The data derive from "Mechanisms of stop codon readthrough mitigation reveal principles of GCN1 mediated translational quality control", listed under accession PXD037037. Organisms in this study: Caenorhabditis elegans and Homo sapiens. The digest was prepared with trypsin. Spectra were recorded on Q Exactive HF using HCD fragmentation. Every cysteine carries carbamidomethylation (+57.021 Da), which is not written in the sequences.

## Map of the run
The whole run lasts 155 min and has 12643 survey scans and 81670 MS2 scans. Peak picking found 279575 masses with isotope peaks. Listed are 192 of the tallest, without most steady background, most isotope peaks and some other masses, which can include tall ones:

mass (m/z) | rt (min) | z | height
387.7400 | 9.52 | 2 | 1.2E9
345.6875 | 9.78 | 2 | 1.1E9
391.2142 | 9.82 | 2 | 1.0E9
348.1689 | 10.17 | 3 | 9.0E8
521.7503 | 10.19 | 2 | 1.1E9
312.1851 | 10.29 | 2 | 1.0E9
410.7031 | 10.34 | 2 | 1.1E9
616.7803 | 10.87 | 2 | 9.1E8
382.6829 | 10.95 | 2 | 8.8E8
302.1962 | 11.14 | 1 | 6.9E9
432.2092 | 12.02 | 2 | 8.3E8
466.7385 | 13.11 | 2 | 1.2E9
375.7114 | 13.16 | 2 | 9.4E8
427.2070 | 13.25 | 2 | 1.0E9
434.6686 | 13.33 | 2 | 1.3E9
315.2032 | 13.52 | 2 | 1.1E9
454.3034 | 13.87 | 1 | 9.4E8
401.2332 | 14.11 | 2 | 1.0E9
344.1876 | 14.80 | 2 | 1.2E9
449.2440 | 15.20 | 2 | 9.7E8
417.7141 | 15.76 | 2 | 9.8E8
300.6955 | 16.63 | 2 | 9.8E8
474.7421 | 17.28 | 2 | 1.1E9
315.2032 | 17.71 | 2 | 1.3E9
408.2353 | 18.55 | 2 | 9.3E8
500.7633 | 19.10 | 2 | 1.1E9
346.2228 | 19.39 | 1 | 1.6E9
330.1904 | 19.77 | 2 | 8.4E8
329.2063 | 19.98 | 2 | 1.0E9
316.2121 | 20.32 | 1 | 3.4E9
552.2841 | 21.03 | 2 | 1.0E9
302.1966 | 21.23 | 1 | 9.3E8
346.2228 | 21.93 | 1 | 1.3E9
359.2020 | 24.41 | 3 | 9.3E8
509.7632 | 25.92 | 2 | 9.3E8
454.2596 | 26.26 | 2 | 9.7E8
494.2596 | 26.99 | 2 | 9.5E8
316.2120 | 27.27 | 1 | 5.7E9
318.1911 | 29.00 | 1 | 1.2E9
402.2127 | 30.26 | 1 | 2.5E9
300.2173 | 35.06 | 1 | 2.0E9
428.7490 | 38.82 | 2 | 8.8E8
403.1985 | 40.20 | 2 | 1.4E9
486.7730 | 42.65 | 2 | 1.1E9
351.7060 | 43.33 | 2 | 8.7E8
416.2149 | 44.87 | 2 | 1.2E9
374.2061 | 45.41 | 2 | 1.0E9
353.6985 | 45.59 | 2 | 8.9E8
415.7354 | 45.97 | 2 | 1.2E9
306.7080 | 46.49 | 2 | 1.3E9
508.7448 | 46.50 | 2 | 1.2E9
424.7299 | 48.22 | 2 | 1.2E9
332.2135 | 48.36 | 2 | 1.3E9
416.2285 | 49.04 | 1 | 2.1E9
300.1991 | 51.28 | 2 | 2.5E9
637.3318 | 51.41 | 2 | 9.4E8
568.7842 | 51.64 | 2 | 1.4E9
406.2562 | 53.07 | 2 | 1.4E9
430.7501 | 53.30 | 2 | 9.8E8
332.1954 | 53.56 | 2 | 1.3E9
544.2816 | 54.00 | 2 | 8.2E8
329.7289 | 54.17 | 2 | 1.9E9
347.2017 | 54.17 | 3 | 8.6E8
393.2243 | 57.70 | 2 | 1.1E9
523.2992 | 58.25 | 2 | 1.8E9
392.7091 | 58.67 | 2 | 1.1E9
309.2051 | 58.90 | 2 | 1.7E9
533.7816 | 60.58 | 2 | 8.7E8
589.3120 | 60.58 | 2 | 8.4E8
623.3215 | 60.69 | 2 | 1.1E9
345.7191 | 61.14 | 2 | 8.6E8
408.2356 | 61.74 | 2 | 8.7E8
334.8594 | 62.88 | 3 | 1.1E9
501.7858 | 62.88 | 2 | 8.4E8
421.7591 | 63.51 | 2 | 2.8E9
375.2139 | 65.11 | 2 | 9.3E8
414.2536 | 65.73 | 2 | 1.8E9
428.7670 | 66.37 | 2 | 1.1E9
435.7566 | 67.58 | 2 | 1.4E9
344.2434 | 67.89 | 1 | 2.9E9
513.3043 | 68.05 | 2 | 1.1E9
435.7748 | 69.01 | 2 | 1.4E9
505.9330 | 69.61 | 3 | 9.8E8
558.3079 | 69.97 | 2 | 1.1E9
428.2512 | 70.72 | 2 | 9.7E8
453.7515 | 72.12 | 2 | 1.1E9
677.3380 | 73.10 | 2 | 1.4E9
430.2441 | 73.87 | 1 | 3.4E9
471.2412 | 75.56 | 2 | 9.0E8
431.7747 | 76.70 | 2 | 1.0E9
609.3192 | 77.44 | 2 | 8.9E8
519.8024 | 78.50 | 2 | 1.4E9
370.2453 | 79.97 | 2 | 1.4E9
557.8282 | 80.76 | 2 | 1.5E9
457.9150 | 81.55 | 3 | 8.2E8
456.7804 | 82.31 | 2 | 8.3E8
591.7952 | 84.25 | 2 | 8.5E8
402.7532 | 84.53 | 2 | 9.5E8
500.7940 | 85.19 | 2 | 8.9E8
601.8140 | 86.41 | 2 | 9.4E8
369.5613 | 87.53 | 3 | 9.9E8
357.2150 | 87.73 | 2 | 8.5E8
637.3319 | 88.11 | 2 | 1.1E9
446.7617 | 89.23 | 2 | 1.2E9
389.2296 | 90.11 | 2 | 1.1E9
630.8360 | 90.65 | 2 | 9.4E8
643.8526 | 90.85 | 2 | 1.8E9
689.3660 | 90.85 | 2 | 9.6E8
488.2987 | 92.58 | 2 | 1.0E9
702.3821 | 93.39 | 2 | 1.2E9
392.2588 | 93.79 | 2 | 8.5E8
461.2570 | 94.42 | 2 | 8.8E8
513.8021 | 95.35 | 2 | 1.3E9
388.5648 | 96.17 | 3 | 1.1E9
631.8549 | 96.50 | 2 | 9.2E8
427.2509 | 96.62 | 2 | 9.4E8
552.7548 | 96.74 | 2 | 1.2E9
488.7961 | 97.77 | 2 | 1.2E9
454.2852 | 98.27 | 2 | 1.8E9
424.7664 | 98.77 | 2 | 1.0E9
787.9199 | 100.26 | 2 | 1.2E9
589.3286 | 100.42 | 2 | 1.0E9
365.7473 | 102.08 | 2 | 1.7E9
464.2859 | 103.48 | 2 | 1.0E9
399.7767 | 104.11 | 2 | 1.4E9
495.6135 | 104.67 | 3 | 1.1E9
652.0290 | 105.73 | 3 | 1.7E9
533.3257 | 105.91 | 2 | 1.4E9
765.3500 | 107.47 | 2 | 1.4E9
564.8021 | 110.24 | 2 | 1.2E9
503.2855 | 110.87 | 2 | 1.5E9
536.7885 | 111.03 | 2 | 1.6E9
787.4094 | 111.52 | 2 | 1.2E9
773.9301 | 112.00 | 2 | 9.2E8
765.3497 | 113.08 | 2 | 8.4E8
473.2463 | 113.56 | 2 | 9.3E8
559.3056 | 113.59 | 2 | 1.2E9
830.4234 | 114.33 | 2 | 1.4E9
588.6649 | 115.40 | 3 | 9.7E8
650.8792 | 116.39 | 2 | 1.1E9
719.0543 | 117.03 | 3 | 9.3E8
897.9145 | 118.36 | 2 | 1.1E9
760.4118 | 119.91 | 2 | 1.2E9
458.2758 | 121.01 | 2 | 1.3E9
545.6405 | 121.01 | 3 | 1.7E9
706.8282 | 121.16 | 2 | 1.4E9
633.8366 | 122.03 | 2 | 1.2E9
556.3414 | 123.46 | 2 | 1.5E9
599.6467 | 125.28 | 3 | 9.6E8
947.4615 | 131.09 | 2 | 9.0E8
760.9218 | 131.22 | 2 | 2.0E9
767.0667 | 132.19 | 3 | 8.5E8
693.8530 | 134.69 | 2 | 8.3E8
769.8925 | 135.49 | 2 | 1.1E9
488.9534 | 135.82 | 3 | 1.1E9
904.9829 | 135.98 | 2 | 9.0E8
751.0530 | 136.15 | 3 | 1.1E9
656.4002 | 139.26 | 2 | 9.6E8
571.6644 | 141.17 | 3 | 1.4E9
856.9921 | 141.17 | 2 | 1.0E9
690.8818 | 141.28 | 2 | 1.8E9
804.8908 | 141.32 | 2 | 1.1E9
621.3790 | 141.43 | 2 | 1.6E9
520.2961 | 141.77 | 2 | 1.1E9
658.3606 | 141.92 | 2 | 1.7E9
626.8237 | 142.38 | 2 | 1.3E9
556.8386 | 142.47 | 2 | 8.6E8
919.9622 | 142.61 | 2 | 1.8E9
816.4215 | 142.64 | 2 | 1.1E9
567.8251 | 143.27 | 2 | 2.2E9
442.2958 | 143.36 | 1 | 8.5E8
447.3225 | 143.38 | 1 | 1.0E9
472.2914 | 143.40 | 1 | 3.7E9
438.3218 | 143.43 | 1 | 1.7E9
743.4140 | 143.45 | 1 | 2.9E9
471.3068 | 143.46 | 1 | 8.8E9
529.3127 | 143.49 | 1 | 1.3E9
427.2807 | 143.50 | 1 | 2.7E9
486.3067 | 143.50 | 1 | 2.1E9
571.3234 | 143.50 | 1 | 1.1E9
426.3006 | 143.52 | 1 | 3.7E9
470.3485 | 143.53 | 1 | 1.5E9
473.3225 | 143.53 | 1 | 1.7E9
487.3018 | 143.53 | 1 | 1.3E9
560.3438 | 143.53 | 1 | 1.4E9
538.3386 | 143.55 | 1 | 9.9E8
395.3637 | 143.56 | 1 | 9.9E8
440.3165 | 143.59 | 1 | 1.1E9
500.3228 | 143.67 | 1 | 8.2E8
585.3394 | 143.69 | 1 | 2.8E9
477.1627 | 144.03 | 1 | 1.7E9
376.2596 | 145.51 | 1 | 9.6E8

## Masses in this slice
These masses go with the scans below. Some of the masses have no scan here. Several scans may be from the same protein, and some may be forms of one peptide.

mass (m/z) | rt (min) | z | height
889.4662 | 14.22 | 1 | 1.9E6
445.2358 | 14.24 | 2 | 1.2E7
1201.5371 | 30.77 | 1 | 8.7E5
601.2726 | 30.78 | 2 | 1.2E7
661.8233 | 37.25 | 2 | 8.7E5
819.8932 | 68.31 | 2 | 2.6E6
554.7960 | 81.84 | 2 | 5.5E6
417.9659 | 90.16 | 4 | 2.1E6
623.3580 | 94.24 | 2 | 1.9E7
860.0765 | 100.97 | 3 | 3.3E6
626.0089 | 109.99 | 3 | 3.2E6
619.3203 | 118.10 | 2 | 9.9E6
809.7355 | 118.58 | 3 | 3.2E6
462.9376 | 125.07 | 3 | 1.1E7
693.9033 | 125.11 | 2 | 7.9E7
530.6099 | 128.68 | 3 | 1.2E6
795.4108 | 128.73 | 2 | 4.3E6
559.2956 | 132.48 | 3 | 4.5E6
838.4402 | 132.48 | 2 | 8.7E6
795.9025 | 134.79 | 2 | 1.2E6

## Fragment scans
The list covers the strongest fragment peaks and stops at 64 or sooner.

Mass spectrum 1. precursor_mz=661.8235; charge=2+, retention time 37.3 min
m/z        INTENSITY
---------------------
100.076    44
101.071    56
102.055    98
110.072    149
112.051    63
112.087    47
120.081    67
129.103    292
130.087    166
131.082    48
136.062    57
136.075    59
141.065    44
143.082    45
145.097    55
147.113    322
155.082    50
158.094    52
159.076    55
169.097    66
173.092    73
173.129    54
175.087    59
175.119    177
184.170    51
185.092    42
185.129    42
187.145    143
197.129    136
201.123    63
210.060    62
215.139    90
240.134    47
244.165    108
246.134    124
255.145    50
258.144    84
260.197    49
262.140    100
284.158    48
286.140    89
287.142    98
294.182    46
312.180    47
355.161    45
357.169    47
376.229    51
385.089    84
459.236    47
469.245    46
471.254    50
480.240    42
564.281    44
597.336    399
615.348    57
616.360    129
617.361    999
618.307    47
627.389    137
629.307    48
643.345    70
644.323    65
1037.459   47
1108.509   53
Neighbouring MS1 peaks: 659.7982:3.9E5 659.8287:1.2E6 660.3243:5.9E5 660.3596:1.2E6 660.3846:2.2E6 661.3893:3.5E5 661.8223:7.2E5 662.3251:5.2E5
Best hit: LTANSNNQDAFK
Confidence: 0.90
Close rivals: none close
From: Protein simr-1 (simr-1, O01477)
Fragment ions:
  101.071 Imm-Q
  120.081 Imm-F
  129.103 y1-H2O
  130.087 y1-NH3
  147.113 y1
  187.145 a2
  197.129 b2-H2O
  215.139 b2
  294.182 y2
  469.245 b5-H2O
  480.240 y4
  1037.459 y9
  1108.509 y10

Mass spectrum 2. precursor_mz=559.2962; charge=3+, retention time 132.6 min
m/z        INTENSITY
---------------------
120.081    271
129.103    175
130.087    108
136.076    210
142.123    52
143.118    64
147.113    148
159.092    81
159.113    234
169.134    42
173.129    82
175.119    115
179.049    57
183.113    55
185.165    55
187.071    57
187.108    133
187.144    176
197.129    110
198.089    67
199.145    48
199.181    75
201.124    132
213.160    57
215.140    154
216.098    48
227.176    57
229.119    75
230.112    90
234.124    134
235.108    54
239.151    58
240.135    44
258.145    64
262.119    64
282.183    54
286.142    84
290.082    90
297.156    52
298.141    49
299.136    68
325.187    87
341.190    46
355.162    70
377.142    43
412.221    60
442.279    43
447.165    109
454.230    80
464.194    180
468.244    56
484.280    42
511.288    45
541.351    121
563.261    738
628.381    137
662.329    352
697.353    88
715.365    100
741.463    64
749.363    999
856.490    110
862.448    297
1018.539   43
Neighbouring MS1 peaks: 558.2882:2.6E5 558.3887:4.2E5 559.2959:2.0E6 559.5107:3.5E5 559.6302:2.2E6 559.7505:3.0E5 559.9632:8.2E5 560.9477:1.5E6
Best hit: ITQSVEGVLSVVREC
Confidence: 0.99
Close rivals: none close
From: Protein sleepless (C15H9.9, Q18032)
Fragment ions:
  159.113 internal SV-CO
  173.129 internal LS-CO
  179.049 y1
  183.113 internal LS-H2O
  185.165 internal VL-CO
  187.071 internal EG
  187.108 internal SV
  187.144 a2
  197.129 b2-H2O
  198.089 internal QS-H2O
  199.145 internal VV
  201.124 internal LS
  213.160 internal VL
  215.140 b2
  216.098 internal QS
  229.119 internal VE
  230.112 internal TQ
  286.142 internal VEG
  290.082 y2-H2O
  325.187 b3-H2O
  412.221 b4-H2O
  442.279 internal SVVR
  447.165 y3-NH3
  464.194 y3
  511.288 b5-H2O
  563.261 y4
  662.329 y5
  697.353 b7-H2O
  715.365 b7
  749.363 y6
  862.448 y7
  1018.539 y9

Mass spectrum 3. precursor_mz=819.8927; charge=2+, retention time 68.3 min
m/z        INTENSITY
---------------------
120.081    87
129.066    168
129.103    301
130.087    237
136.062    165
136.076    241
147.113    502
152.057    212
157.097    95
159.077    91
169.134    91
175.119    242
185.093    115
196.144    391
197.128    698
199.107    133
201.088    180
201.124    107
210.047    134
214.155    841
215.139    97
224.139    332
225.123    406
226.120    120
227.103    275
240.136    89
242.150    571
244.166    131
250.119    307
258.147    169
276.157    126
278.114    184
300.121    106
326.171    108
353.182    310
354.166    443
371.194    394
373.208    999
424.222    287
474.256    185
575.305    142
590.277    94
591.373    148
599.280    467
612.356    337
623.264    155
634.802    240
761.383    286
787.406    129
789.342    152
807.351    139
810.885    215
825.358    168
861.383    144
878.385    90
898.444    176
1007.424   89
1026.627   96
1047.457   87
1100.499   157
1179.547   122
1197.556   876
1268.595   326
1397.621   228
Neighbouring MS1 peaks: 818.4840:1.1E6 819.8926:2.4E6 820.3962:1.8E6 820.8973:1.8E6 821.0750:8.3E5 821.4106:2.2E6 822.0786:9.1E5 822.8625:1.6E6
Best hit: QLEAPSDHWTTPEK
Confidence: 0.99
Close rivals: none close
From: Eukaryotic translation initiation factor 3 subunit B (eif-3.B, Q9XWI6)
Fragment ions:
  129.103 y1-H2O
  130.087 y1-NH3
  147.113 y1
  157.097 internal PS-CO
  185.093 internal PS
  199.107 internal TP
  201.088 internal EA
  214.155 a2
  224.139 b2-H2O
  225.123 b2-NH3
  227.103 internal PE
  242.150 b2
  258.147 y2-H2O
  276.157 y2
  300.121 internal PSD
  353.182 b3-H2O
  354.166 b3-NH3
  371.194 b3
  373.208 y3
  424.222 b4-H2O
  474.256 y4
  575.305 y5
  590.277 y10-H2O²⁺
  599.280 y10²⁺
  634.802 y11²⁺
  761.383 y6
  810.885 precursor-H2O²⁺
  861.383 b8-NH3
  898.444 y7
  1047.457 b9-NH3
  1100.499 y9
  1179.547 y10-H2O
  1197.556 y10
  1268.595 y11
  1397.621 y12

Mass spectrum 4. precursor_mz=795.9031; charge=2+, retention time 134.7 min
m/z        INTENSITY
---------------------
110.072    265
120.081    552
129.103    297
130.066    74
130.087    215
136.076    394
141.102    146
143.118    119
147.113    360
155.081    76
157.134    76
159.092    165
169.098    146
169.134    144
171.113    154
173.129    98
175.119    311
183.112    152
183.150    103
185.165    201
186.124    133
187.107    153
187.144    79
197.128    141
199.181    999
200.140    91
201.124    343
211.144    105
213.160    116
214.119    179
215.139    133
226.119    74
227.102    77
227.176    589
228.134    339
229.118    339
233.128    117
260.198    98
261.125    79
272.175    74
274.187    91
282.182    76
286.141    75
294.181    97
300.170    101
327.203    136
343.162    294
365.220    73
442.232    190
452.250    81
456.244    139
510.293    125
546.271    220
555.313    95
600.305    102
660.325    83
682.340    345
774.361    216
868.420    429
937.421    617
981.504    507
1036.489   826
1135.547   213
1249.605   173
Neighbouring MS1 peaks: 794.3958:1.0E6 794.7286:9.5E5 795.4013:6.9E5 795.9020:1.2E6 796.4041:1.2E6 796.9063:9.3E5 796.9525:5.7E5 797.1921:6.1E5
Best hit: IDLNVVYNN[Deamidated]PICR
Confidence: 0.70
Close rivals: IDLNVVYN[Deamidated]NPICR (0.15); something else (0.15)
From: phenylalanine--tRNA ligase (fars-1, Q9GYS8)
Fragment ions, assuming the first:
  136.076 Imm-Y
  175.119 y1
  201.124 a2
  229.118 b2
  327.203 internal LNV
  343.162 internal DLN
  442.232 internal DLNV
  456.244 b4
  555.313 b5
  660.325 y5
  774.361 y6
  937.421 y7
  1036.489 y8
  1135.547 y9
  1249.605 y10

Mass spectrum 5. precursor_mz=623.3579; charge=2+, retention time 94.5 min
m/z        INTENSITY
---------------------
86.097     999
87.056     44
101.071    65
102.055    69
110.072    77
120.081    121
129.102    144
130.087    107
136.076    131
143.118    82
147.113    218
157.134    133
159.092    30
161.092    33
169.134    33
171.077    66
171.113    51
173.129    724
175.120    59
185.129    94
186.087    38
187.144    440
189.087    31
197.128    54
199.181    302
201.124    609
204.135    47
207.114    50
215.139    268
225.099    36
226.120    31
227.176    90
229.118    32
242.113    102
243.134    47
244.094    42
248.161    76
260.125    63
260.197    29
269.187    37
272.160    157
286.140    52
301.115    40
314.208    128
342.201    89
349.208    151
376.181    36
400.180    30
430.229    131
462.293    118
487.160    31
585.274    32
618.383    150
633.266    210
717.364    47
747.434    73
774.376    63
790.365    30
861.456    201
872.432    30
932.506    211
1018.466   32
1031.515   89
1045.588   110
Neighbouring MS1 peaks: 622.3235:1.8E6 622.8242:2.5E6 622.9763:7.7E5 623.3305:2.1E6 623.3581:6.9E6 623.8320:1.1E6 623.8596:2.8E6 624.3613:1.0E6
Best hit: SLLANEGVLTTK
Confidence: 0.99
Close rivals: none close
From: phenylalanine--tRNA ligase (fars-1, Q9GYS8)
Fragment ions:
  86.097 Imm-L/I
  87.056 Imm-N
  102.055 Imm-E
  129.102 y1-H2O
  130.087 y1-NH3
  147.113 y1
  157.134 internal LA-CO
  173.129 a2
  185.129 internal LA
  186.087 internal AN
  187.144 internal LT-CO
  197.128 internal LT-H2O
  199.181 internal LL-CO
  201.124 b2
  215.139 internal LT
  227.176 internal LL
  244.094 internal NE
  248.161 y2
  286.140 internal EGV
  301.115 internal NEG
  314.208 b3
  349.208 y3
  400.180 internal NEGV
  462.293 y4
  618.383 y6
  932.506 y9
  1045.588 y10

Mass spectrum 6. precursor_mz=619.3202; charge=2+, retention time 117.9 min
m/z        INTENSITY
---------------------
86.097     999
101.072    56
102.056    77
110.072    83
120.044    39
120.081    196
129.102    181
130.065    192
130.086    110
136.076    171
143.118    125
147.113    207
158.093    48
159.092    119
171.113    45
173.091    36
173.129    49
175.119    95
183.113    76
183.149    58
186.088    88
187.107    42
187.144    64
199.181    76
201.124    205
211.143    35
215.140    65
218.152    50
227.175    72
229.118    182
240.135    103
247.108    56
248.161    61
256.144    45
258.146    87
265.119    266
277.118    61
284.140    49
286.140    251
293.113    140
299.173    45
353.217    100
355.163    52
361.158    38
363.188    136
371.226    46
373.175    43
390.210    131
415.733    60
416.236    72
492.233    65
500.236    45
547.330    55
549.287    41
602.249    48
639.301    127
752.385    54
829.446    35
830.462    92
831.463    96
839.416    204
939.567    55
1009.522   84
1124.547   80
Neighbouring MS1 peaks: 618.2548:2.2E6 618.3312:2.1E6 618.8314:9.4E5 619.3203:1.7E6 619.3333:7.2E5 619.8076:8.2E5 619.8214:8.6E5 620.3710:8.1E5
Best hit: IN[Deamidated]GISIFESEK
Confidence: 0.99
Close rivals: none close
From: Eukaryotic translation initiation factor 3 subunit B (eif-3.B, Q9XWI6)
Fragment ions:
  86.097 Imm-L/I
  102.056 Imm-E
  120.081 Imm-F
  129.102 y1-H2O
  130.086 y1-NH3
  143.118 internal GI-CO
  147.113 y1
  171.113 internal GI
  201.124 a2
  229.118 b2
  258.146 a3
  277.118 internal FE
  286.140 b3
  363.188 y3
  373.175 internal N[Deamidated]GIS
  492.233 y4
  639.301 y5
  752.385 y6
  839.416 y7
  1009.522 y9
  1124.547 y10

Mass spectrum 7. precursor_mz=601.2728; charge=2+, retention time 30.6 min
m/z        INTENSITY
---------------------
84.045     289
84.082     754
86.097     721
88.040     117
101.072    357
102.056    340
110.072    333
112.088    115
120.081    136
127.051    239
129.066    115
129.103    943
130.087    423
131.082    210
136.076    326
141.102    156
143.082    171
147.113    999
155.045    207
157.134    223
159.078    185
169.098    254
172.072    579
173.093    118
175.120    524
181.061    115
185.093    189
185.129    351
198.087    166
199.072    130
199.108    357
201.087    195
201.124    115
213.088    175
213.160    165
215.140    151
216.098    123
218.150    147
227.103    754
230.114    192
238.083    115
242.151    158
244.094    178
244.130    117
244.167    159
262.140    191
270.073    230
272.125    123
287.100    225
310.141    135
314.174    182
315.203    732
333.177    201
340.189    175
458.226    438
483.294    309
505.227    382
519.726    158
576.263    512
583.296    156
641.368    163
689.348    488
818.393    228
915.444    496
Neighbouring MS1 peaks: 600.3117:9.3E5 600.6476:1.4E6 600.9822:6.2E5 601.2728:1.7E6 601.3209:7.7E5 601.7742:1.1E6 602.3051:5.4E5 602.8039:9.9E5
Best hit: GNDPELAGDADK
Confidence: 0.99
Close rivals: none close
From: Eukaryotic translation initiation factor 3 subunit B (eif-3.B, Q9XWI6)
Fragment ions:
  84.045 Imm-E-H2O
  84.082 Imm-K-NH3
  86.097 Imm-L/I
  88.040 Imm-D
  102.056 Imm-E
  129.103 y1-H2O
  130.087 y1-NH3
  147.113 y1
  155.045 b2-NH3
  172.072 b2
  242.151 internal LAG
  244.094 internal AGD
  244.130 y2-H2O
  262.140 y2
  270.073 b3-NH3
  287.100 b3
  314.174 internal ELA
  333.177 y3
  340.189 internal PEL
  458.226 y9²⁺
  505.227 y5
  576.263 y6
  689.348 y7
  818.393 y8
  915.444 y9

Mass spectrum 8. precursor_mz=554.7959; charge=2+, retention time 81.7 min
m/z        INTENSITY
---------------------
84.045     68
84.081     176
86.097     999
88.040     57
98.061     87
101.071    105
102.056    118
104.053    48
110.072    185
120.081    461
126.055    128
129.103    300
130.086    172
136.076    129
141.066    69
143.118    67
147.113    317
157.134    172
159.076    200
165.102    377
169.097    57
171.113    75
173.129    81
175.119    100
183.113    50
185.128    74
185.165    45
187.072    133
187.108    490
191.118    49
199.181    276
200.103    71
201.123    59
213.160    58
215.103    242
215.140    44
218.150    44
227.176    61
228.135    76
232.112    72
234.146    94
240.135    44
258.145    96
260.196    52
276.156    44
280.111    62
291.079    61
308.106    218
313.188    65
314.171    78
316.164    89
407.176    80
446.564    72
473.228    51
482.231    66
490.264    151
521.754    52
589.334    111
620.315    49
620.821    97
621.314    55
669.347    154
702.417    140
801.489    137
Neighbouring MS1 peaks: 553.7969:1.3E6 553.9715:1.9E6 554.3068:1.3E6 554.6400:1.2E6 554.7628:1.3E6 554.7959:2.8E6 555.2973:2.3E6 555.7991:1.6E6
Best hit: FCVLVGNTAK
Confidence: 0.99
Close rivals: none close
From: Eukaryotic translation initiation factor 3 subunit B (eif-3.B, Q9XWI6)
Fragment ions:
  84.081 Imm-K-NH3
  86.097 Imm-L/I
  120.081 Imm-F
  129.103 y1-H2O
  130.086 y1-NH3
  147.113 y1
  201.123 y2-NH3
  218.150 y2
  280.111 a2
  308.106 b2
  407.176 b3
  490.264 y5
  589.334 y6
  702.417 y7
  801.489 y8

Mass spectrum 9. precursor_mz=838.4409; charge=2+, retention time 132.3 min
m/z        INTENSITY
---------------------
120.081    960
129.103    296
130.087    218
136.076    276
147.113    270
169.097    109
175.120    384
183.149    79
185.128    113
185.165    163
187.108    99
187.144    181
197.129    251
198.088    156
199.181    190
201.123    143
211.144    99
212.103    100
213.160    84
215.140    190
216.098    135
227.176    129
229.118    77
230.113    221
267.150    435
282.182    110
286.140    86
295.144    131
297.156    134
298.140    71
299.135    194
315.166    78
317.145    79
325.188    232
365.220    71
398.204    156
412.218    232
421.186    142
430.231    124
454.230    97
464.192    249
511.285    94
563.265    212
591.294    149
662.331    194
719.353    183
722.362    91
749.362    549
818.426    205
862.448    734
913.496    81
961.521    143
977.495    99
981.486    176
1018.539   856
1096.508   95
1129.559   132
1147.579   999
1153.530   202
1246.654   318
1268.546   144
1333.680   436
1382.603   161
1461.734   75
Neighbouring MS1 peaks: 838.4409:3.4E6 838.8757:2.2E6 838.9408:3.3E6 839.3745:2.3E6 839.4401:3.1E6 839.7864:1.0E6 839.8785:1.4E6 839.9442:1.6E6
Same neutral mass as scan 2, in a different charge state and at about the same time. Shared peaks include scan 2's b2, y3, y4, y5, y6, y7 and y9.
Best hit: ITQSVEGVLSVVREC
Confidence: 0.99
Close rivals: none close
From: Protein sleepless (C15H9.9, Q18032)
Fragment ions:
  169.097 internal SV-H2O
  185.165 internal VL-CO
  187.108 internal SV
  187.144 a2
  197.129 b2-H2O
  198.088 internal QS-H2O
  201.123 internal LS
  212.103 internal TQ-H2O
  213.160 internal VL
  215.140 b2
  216.098 internal QS
  229.118 internal VE
  230.113 internal TQ
  286.140 internal VEG
  297.156 internal QSV-H2O
  299.135 internal TQS-H2O
  315.166 internal QSV
  317.145 internal TQS
  325.188 b3-H2O
  412.218 b4-H2O
  430.231 b4
  464.192 y3
  511.285 b5-H2O
  563.265 y4
  662.331 y5
  722.362 y13-H2O²⁺
  749.362 y6
  862.448 y7
  961.521 y8
  1018.539 y9
  1129.559 y10-H2O
  1147.579 y10
  1246.654 y11
  1333.680 y12
  1461.734 y13

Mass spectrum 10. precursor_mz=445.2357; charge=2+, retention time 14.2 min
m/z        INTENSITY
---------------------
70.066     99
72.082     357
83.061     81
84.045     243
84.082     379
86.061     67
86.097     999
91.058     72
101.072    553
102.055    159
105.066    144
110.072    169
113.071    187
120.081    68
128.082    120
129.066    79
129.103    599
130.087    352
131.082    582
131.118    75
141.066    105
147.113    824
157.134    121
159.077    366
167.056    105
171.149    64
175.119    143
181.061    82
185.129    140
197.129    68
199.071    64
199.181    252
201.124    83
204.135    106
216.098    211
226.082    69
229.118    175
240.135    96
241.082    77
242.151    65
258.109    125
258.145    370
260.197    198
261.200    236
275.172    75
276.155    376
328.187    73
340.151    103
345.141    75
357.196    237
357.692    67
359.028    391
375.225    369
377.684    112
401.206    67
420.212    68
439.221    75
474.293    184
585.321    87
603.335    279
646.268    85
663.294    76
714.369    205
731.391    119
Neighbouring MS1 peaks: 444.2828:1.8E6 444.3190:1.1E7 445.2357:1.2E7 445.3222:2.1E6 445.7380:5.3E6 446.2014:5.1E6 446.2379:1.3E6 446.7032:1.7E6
Best hit: ASQEVVEK
Confidence: 0.99
Close rivals: none close
From: Eukaryotic translation initiation factor 3 subunit B (eif-3.B, Q9XWI6)
Fragment ions:
  72.082 Imm-V
  84.045 Imm-E-H2O
  84.082 Imm-K-NH3
  101.072 Imm-Q
  102.055 Imm-E
  129.103 y1-H2O
  130.087 y1-NH3
  131.082 a2
  141.066 b2-H2O
  147.113 y1
  159.077 b2
  258.145 y2-H2O
  276.155 y2
  328.187 internal EVV
  345.141 internal SQE
  357.196 y6-H2O²⁺
  375.225 y3
  401.206 y7-NH3²⁺
  474.293 y4
  585.321 y5-H2O
  603.335 y5
  714.369 y6-NH3
  731.391 y6

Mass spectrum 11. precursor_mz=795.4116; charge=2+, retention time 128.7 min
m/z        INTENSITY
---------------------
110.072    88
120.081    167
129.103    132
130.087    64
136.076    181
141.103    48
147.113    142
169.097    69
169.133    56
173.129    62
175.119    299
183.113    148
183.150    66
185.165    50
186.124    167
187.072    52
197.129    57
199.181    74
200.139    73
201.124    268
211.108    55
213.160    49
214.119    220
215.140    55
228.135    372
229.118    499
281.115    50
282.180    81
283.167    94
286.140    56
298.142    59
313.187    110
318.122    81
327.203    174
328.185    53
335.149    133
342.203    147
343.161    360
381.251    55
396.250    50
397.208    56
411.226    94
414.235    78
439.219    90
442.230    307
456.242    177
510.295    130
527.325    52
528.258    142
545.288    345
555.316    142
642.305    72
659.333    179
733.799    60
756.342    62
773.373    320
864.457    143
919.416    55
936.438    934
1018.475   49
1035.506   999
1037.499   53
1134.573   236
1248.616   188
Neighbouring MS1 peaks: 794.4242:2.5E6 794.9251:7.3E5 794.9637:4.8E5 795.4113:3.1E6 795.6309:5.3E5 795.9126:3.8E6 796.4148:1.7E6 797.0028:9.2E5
Best hit: IDLNVVYNNPICR
Confidence: 0.99
Close rivals: none close
From: phenylalanine--tRNA ligase (fars-1, Q9GYS8)
Fragment ions:
  136.076 Imm-Y
  175.119 y1
  186.124 internal NV-CO
  200.139 internal LN-CO
  201.124 a2
  211.108 b2-H2O
  214.119 internal NV
  228.135 internal LN
  229.118 b2
  313.187 internal NVV
  318.122 y2-NH3
  327.203 internal LNV
  335.149 y2
  342.203 b3
  343.161 internal DLN
  439.219 b4-NH3
  442.230 internal DLNV
  456.242 b4
  528.258 y4-NH3
  545.288 y4
  555.316 b5
  642.305 y5-NH3
  659.333 y5
  756.342 y6-NH3
  773.373 y6
  919.416 y7-NH3
  936.438 y7
  1018.475 y8-NH3
  1035.506 y8
  1134.573 y9
  1248.616 y10

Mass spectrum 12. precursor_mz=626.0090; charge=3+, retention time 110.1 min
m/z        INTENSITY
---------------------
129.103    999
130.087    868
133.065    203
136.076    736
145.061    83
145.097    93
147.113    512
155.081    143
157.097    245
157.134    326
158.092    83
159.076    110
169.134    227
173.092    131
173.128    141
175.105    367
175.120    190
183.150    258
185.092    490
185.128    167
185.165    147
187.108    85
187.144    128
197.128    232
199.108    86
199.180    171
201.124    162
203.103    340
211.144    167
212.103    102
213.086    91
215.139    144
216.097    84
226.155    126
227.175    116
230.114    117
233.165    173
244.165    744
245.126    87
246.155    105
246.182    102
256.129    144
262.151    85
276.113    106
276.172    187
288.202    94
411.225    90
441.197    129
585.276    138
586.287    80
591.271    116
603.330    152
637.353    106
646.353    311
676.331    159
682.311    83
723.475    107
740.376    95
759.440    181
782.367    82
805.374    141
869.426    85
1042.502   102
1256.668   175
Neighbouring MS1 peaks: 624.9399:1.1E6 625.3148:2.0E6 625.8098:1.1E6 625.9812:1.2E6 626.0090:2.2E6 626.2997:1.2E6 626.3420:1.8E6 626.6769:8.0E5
Best hit: TTAAFKPDLDSTAITVPK
Confidence: 0.60
Close rivals: something else (0.40)
From: Kinesin-like protein (KLP-7, Q8MYB5), if the peptide is right
Fragment ions:
  129.103 y1-H2O
  130.087 y1-NH3
  147.113 y1
  175.105 a2
  185.092 b2-H2O
  203.103 b2
  226.155 y2-H2O
  244.165 y2
  256.129 b3-H2O
  441.197 internal PDLD
  1042.502 b10-H2O
  1256.668 y12

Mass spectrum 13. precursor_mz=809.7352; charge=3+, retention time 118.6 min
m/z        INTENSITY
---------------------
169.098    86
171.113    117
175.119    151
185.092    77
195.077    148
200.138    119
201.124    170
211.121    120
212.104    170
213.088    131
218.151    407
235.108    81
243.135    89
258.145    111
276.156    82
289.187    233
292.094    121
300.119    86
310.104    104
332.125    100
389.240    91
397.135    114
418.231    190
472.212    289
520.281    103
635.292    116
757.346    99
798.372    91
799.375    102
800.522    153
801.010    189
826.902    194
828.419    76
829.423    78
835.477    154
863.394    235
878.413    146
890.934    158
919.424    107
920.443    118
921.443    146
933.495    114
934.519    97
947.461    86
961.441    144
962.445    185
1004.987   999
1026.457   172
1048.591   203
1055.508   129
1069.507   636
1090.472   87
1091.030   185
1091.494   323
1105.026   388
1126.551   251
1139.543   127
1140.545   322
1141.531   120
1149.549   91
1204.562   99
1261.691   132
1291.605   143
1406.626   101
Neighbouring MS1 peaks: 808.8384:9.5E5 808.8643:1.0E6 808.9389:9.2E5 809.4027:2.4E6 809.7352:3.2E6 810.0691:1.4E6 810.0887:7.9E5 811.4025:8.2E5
Best hit: AREDYVEYLIERDQIDEAAK as its M+1 isotope
Confidence: 0.99
Close rivals: none close
From: Pre-mRNA-splicing factor SYF1 (syf-1, P91175)
Fragment ions:
  200.138 y2-H2O
  201.124 y2-NH3
  211.121 b2-NH3
  218.151 y2
  243.135 internal IE
  289.187 y3
  418.231 y4
  472.212 b4
  826.902 b13²⁺
  863.394 b7
  890.934 b14²⁺
  1004.987 b16²⁺
  1026.457 b8
  1069.507 b17²⁺
  1091.030 y18-H2O²⁺
  1105.026 b18²⁺
  1139.543 b9
  1140.545 b19²⁺

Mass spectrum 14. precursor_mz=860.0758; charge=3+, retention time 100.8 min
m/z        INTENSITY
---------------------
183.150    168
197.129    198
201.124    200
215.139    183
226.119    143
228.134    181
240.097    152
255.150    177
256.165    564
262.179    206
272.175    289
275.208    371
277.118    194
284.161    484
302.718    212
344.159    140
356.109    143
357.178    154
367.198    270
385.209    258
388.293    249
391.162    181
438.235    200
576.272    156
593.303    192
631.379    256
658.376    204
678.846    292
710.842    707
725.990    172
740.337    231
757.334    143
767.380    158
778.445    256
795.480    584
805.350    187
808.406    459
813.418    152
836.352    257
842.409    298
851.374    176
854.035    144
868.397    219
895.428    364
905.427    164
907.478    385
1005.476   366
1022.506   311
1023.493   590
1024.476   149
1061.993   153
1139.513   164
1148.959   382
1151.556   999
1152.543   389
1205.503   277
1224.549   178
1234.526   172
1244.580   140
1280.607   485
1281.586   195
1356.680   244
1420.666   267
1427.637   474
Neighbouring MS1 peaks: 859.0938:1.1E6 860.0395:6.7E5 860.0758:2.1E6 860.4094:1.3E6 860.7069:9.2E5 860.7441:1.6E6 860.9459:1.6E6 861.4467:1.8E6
Best hit: [Acetyl]-AGITAHSQSQQFEEDEFNEIKK
Confidence: 0.99
Close rivals: none close
From: Cytochrome c oxidase assembly factor 5 (coa-5, Q9XW18)
Fragment ions:
  197.129 internal IT-H2O
  215.139 internal IT
  256.165 a3
  275.208 y2
  277.118 internal FE
  284.161 b3
  344.159 internal QSQ
  357.178 internal NEI
  367.198 b4-H2O
  385.209 b4
  388.293 y3
  391.162 internal EFN
  438.235 b5-H2O
  576.272 b11²⁺
  593.303 b6
  631.379 y5
  778.445 y6
  808.406 b8
  836.352 b15²⁺
  842.409 y13²⁺
  895.428 b9
  907.478 y7
  1005.476 b10-H2O
  1022.506 y8
  1023.493 b10
  1061.993 y17²⁺
  1139.513 y19-NH3²⁺
  1151.556 b11
  1224.549 y21-NH3²⁺
  1280.607 y10
  1281.586 b12-NH3
  1427.637 b13

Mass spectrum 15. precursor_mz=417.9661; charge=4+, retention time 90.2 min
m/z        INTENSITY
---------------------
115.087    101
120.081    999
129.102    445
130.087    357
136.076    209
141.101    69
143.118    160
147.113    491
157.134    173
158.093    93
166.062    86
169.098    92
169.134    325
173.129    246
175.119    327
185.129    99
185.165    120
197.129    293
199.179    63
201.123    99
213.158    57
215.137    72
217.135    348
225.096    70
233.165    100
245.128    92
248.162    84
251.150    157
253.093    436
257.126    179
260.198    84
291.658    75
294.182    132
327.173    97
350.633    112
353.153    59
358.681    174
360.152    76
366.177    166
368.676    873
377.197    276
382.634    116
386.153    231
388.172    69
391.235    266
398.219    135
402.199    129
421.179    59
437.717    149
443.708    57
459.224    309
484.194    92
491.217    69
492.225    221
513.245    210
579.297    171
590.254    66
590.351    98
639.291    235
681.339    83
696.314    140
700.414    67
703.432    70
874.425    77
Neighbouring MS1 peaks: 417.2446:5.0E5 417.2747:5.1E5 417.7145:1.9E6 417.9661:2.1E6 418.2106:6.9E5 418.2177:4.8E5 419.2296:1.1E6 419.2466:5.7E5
Best hit: FIHDPAIASHGMPFK as its M+1 isotope
Confidence: 0.99
Close rivals: none close
From: Nucleoside-diphosphatase uda-1 (uda-1, Q9XU84)
Fragment ions:
  120.081 Imm-F
  129.102 y1-H2O
  130.087 y1-NH3
  147.113 y1
  233.165 a2
  257.126 b4²⁺
  294.182 y2
  358.681 y6²⁺
  366.177 internal IHD
  391.235 y3
  398.219 b3
  402.199 y7²⁺
  437.717 y8²⁺
  513.245 b4
  579.297 y5
  681.339 b6
  874.425 y8

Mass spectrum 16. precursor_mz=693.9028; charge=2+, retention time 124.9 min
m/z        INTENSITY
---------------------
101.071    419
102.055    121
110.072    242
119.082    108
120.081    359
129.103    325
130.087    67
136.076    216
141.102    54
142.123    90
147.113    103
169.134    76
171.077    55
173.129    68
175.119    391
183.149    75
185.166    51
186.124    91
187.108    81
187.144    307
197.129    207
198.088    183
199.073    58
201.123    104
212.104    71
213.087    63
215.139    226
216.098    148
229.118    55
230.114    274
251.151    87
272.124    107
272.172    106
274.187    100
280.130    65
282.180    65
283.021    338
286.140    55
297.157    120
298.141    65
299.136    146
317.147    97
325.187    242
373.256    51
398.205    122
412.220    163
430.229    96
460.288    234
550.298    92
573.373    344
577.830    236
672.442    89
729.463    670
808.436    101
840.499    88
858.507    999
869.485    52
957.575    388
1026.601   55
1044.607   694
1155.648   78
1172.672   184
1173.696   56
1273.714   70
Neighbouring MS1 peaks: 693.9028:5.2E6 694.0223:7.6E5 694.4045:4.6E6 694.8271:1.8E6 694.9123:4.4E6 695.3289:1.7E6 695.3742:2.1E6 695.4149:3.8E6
Relative to scan 2, this peptide measures about 289.08 Da lighter. Shared peaks include that scan's b2. Moved by the same mass: that scan's y3 to 175.119 (y1 here), y4 to 274.187 (y2 here), y5 to 373.256 (y3 here), y6 to 460.288 (y4 here), y7 to 573.373 (y5 here).
Best hit: ITQSVEGVLSVVR
Confidence: 0.99
Close rivals: none close
From: Protein sleepless (C15H9.9, Q18032)
Fragment ions:
  101.071 Imm-Q
  102.055 Imm-E
  173.129 internal LS-CO
  175.119 y1
  187.108 internal SV
  187.144 a2
  197.129 b2-H2O
  198.088 internal QS-H2O
  201.123 internal LS
  212.104 internal TQ-H2O
  215.139 b2
  216.098 internal QS
  229.118 internal VE
  230.114 internal TQ
  274.187 y2
  286.140 internal VEG
  299.136 internal TQS-H2O
  317.147 internal TQS
  325.187 b3-H2O
  373.256 y3
  412.220 b4-H2O
  430.229 b4
  460.288 y4
  573.373 y5
  577.830 y11-H2O²⁺
  672.442 y6
  729.463 y7
  840.499 y8-H2O
  858.507 y8
  957.575 y9
  1026.601 y10-H2O
  1044.607 y10
  1155.648 y11-NH3
  1172.672 y11
  1273.714 y12

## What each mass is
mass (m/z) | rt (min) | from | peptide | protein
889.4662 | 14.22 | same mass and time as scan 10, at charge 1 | ASQEVVEK | eif-3.B
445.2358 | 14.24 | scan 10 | ASQEVVEK | eif-3.B
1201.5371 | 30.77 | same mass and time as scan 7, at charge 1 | GNDPELAGDADK | eif-3.B
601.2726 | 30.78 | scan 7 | GNDPELAGDADK | eif-3.B
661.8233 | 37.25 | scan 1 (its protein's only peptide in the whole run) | LTANSNNQDAFK | simr-1 (rests on one peptide)
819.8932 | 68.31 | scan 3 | QLEAPSDHWTTPEK | eif-3.B
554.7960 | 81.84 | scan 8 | FCVLVGNTAK | eif-3.B
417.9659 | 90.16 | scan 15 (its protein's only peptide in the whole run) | FIHDPAIASHGMPFK as its M+1 isotope | uda-1 (rests on one peptide)
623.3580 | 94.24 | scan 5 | SLLANEGVLTTK | fars-1
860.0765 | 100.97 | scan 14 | [Acetyl]-AGITAHSQSQQFEEDEFNEIKK | coa-5
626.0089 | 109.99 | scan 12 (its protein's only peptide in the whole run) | TTAAFKPDLDSTAITVPK (uncertain) | KLP-7, if the peptide is right (rests on one peptide)
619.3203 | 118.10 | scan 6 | IN[Deamidated]GISIFESEK | eif-3.B
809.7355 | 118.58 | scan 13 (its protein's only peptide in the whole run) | AREDYVEYLIERDQIDEAAK as its M+1 isotope | syf-1 (rests on one peptide)
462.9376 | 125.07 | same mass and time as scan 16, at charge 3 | ITQSVEGVLSVVR | C15H9.9
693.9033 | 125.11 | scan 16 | ITQSVEGVLSVVR | C15H9.9
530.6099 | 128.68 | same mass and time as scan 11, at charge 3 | IDLNVVYNNPICR | fars-1
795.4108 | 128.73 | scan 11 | IDLNVVYNNPICR | fars-1
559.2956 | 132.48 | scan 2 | ITQSVEGVLSVVREC | C15H9.9
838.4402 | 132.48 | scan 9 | ITQSVEGVLSVVREC | C15H9.9
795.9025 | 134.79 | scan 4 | IDLNVVYNN[Deamidated]PICR (site uncertain) | fars-1

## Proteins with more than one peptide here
- Scans 2, 9 and 16: 2 peptides of Protein sleepless (C15H9.9, Q18032). These scans cover residues 67-81 of its 137 residues.
- Scans 3, 6, 7, 8 and 10: 5 peptides of Eukaryotic translation initiation factor 3 subunit B (eif-3.B, Q9XWI6). These scans cover residues 133-146, 188-199, 335-345, 479-488 and 649-656 of its 725 residues.
- Scans 4, 5 and 11: 2 peptides of phenylalanine--tRNA ligase (fars-1, Q9GYS8). These scans cover residues 105-116 and 537-549 of its 552 residues.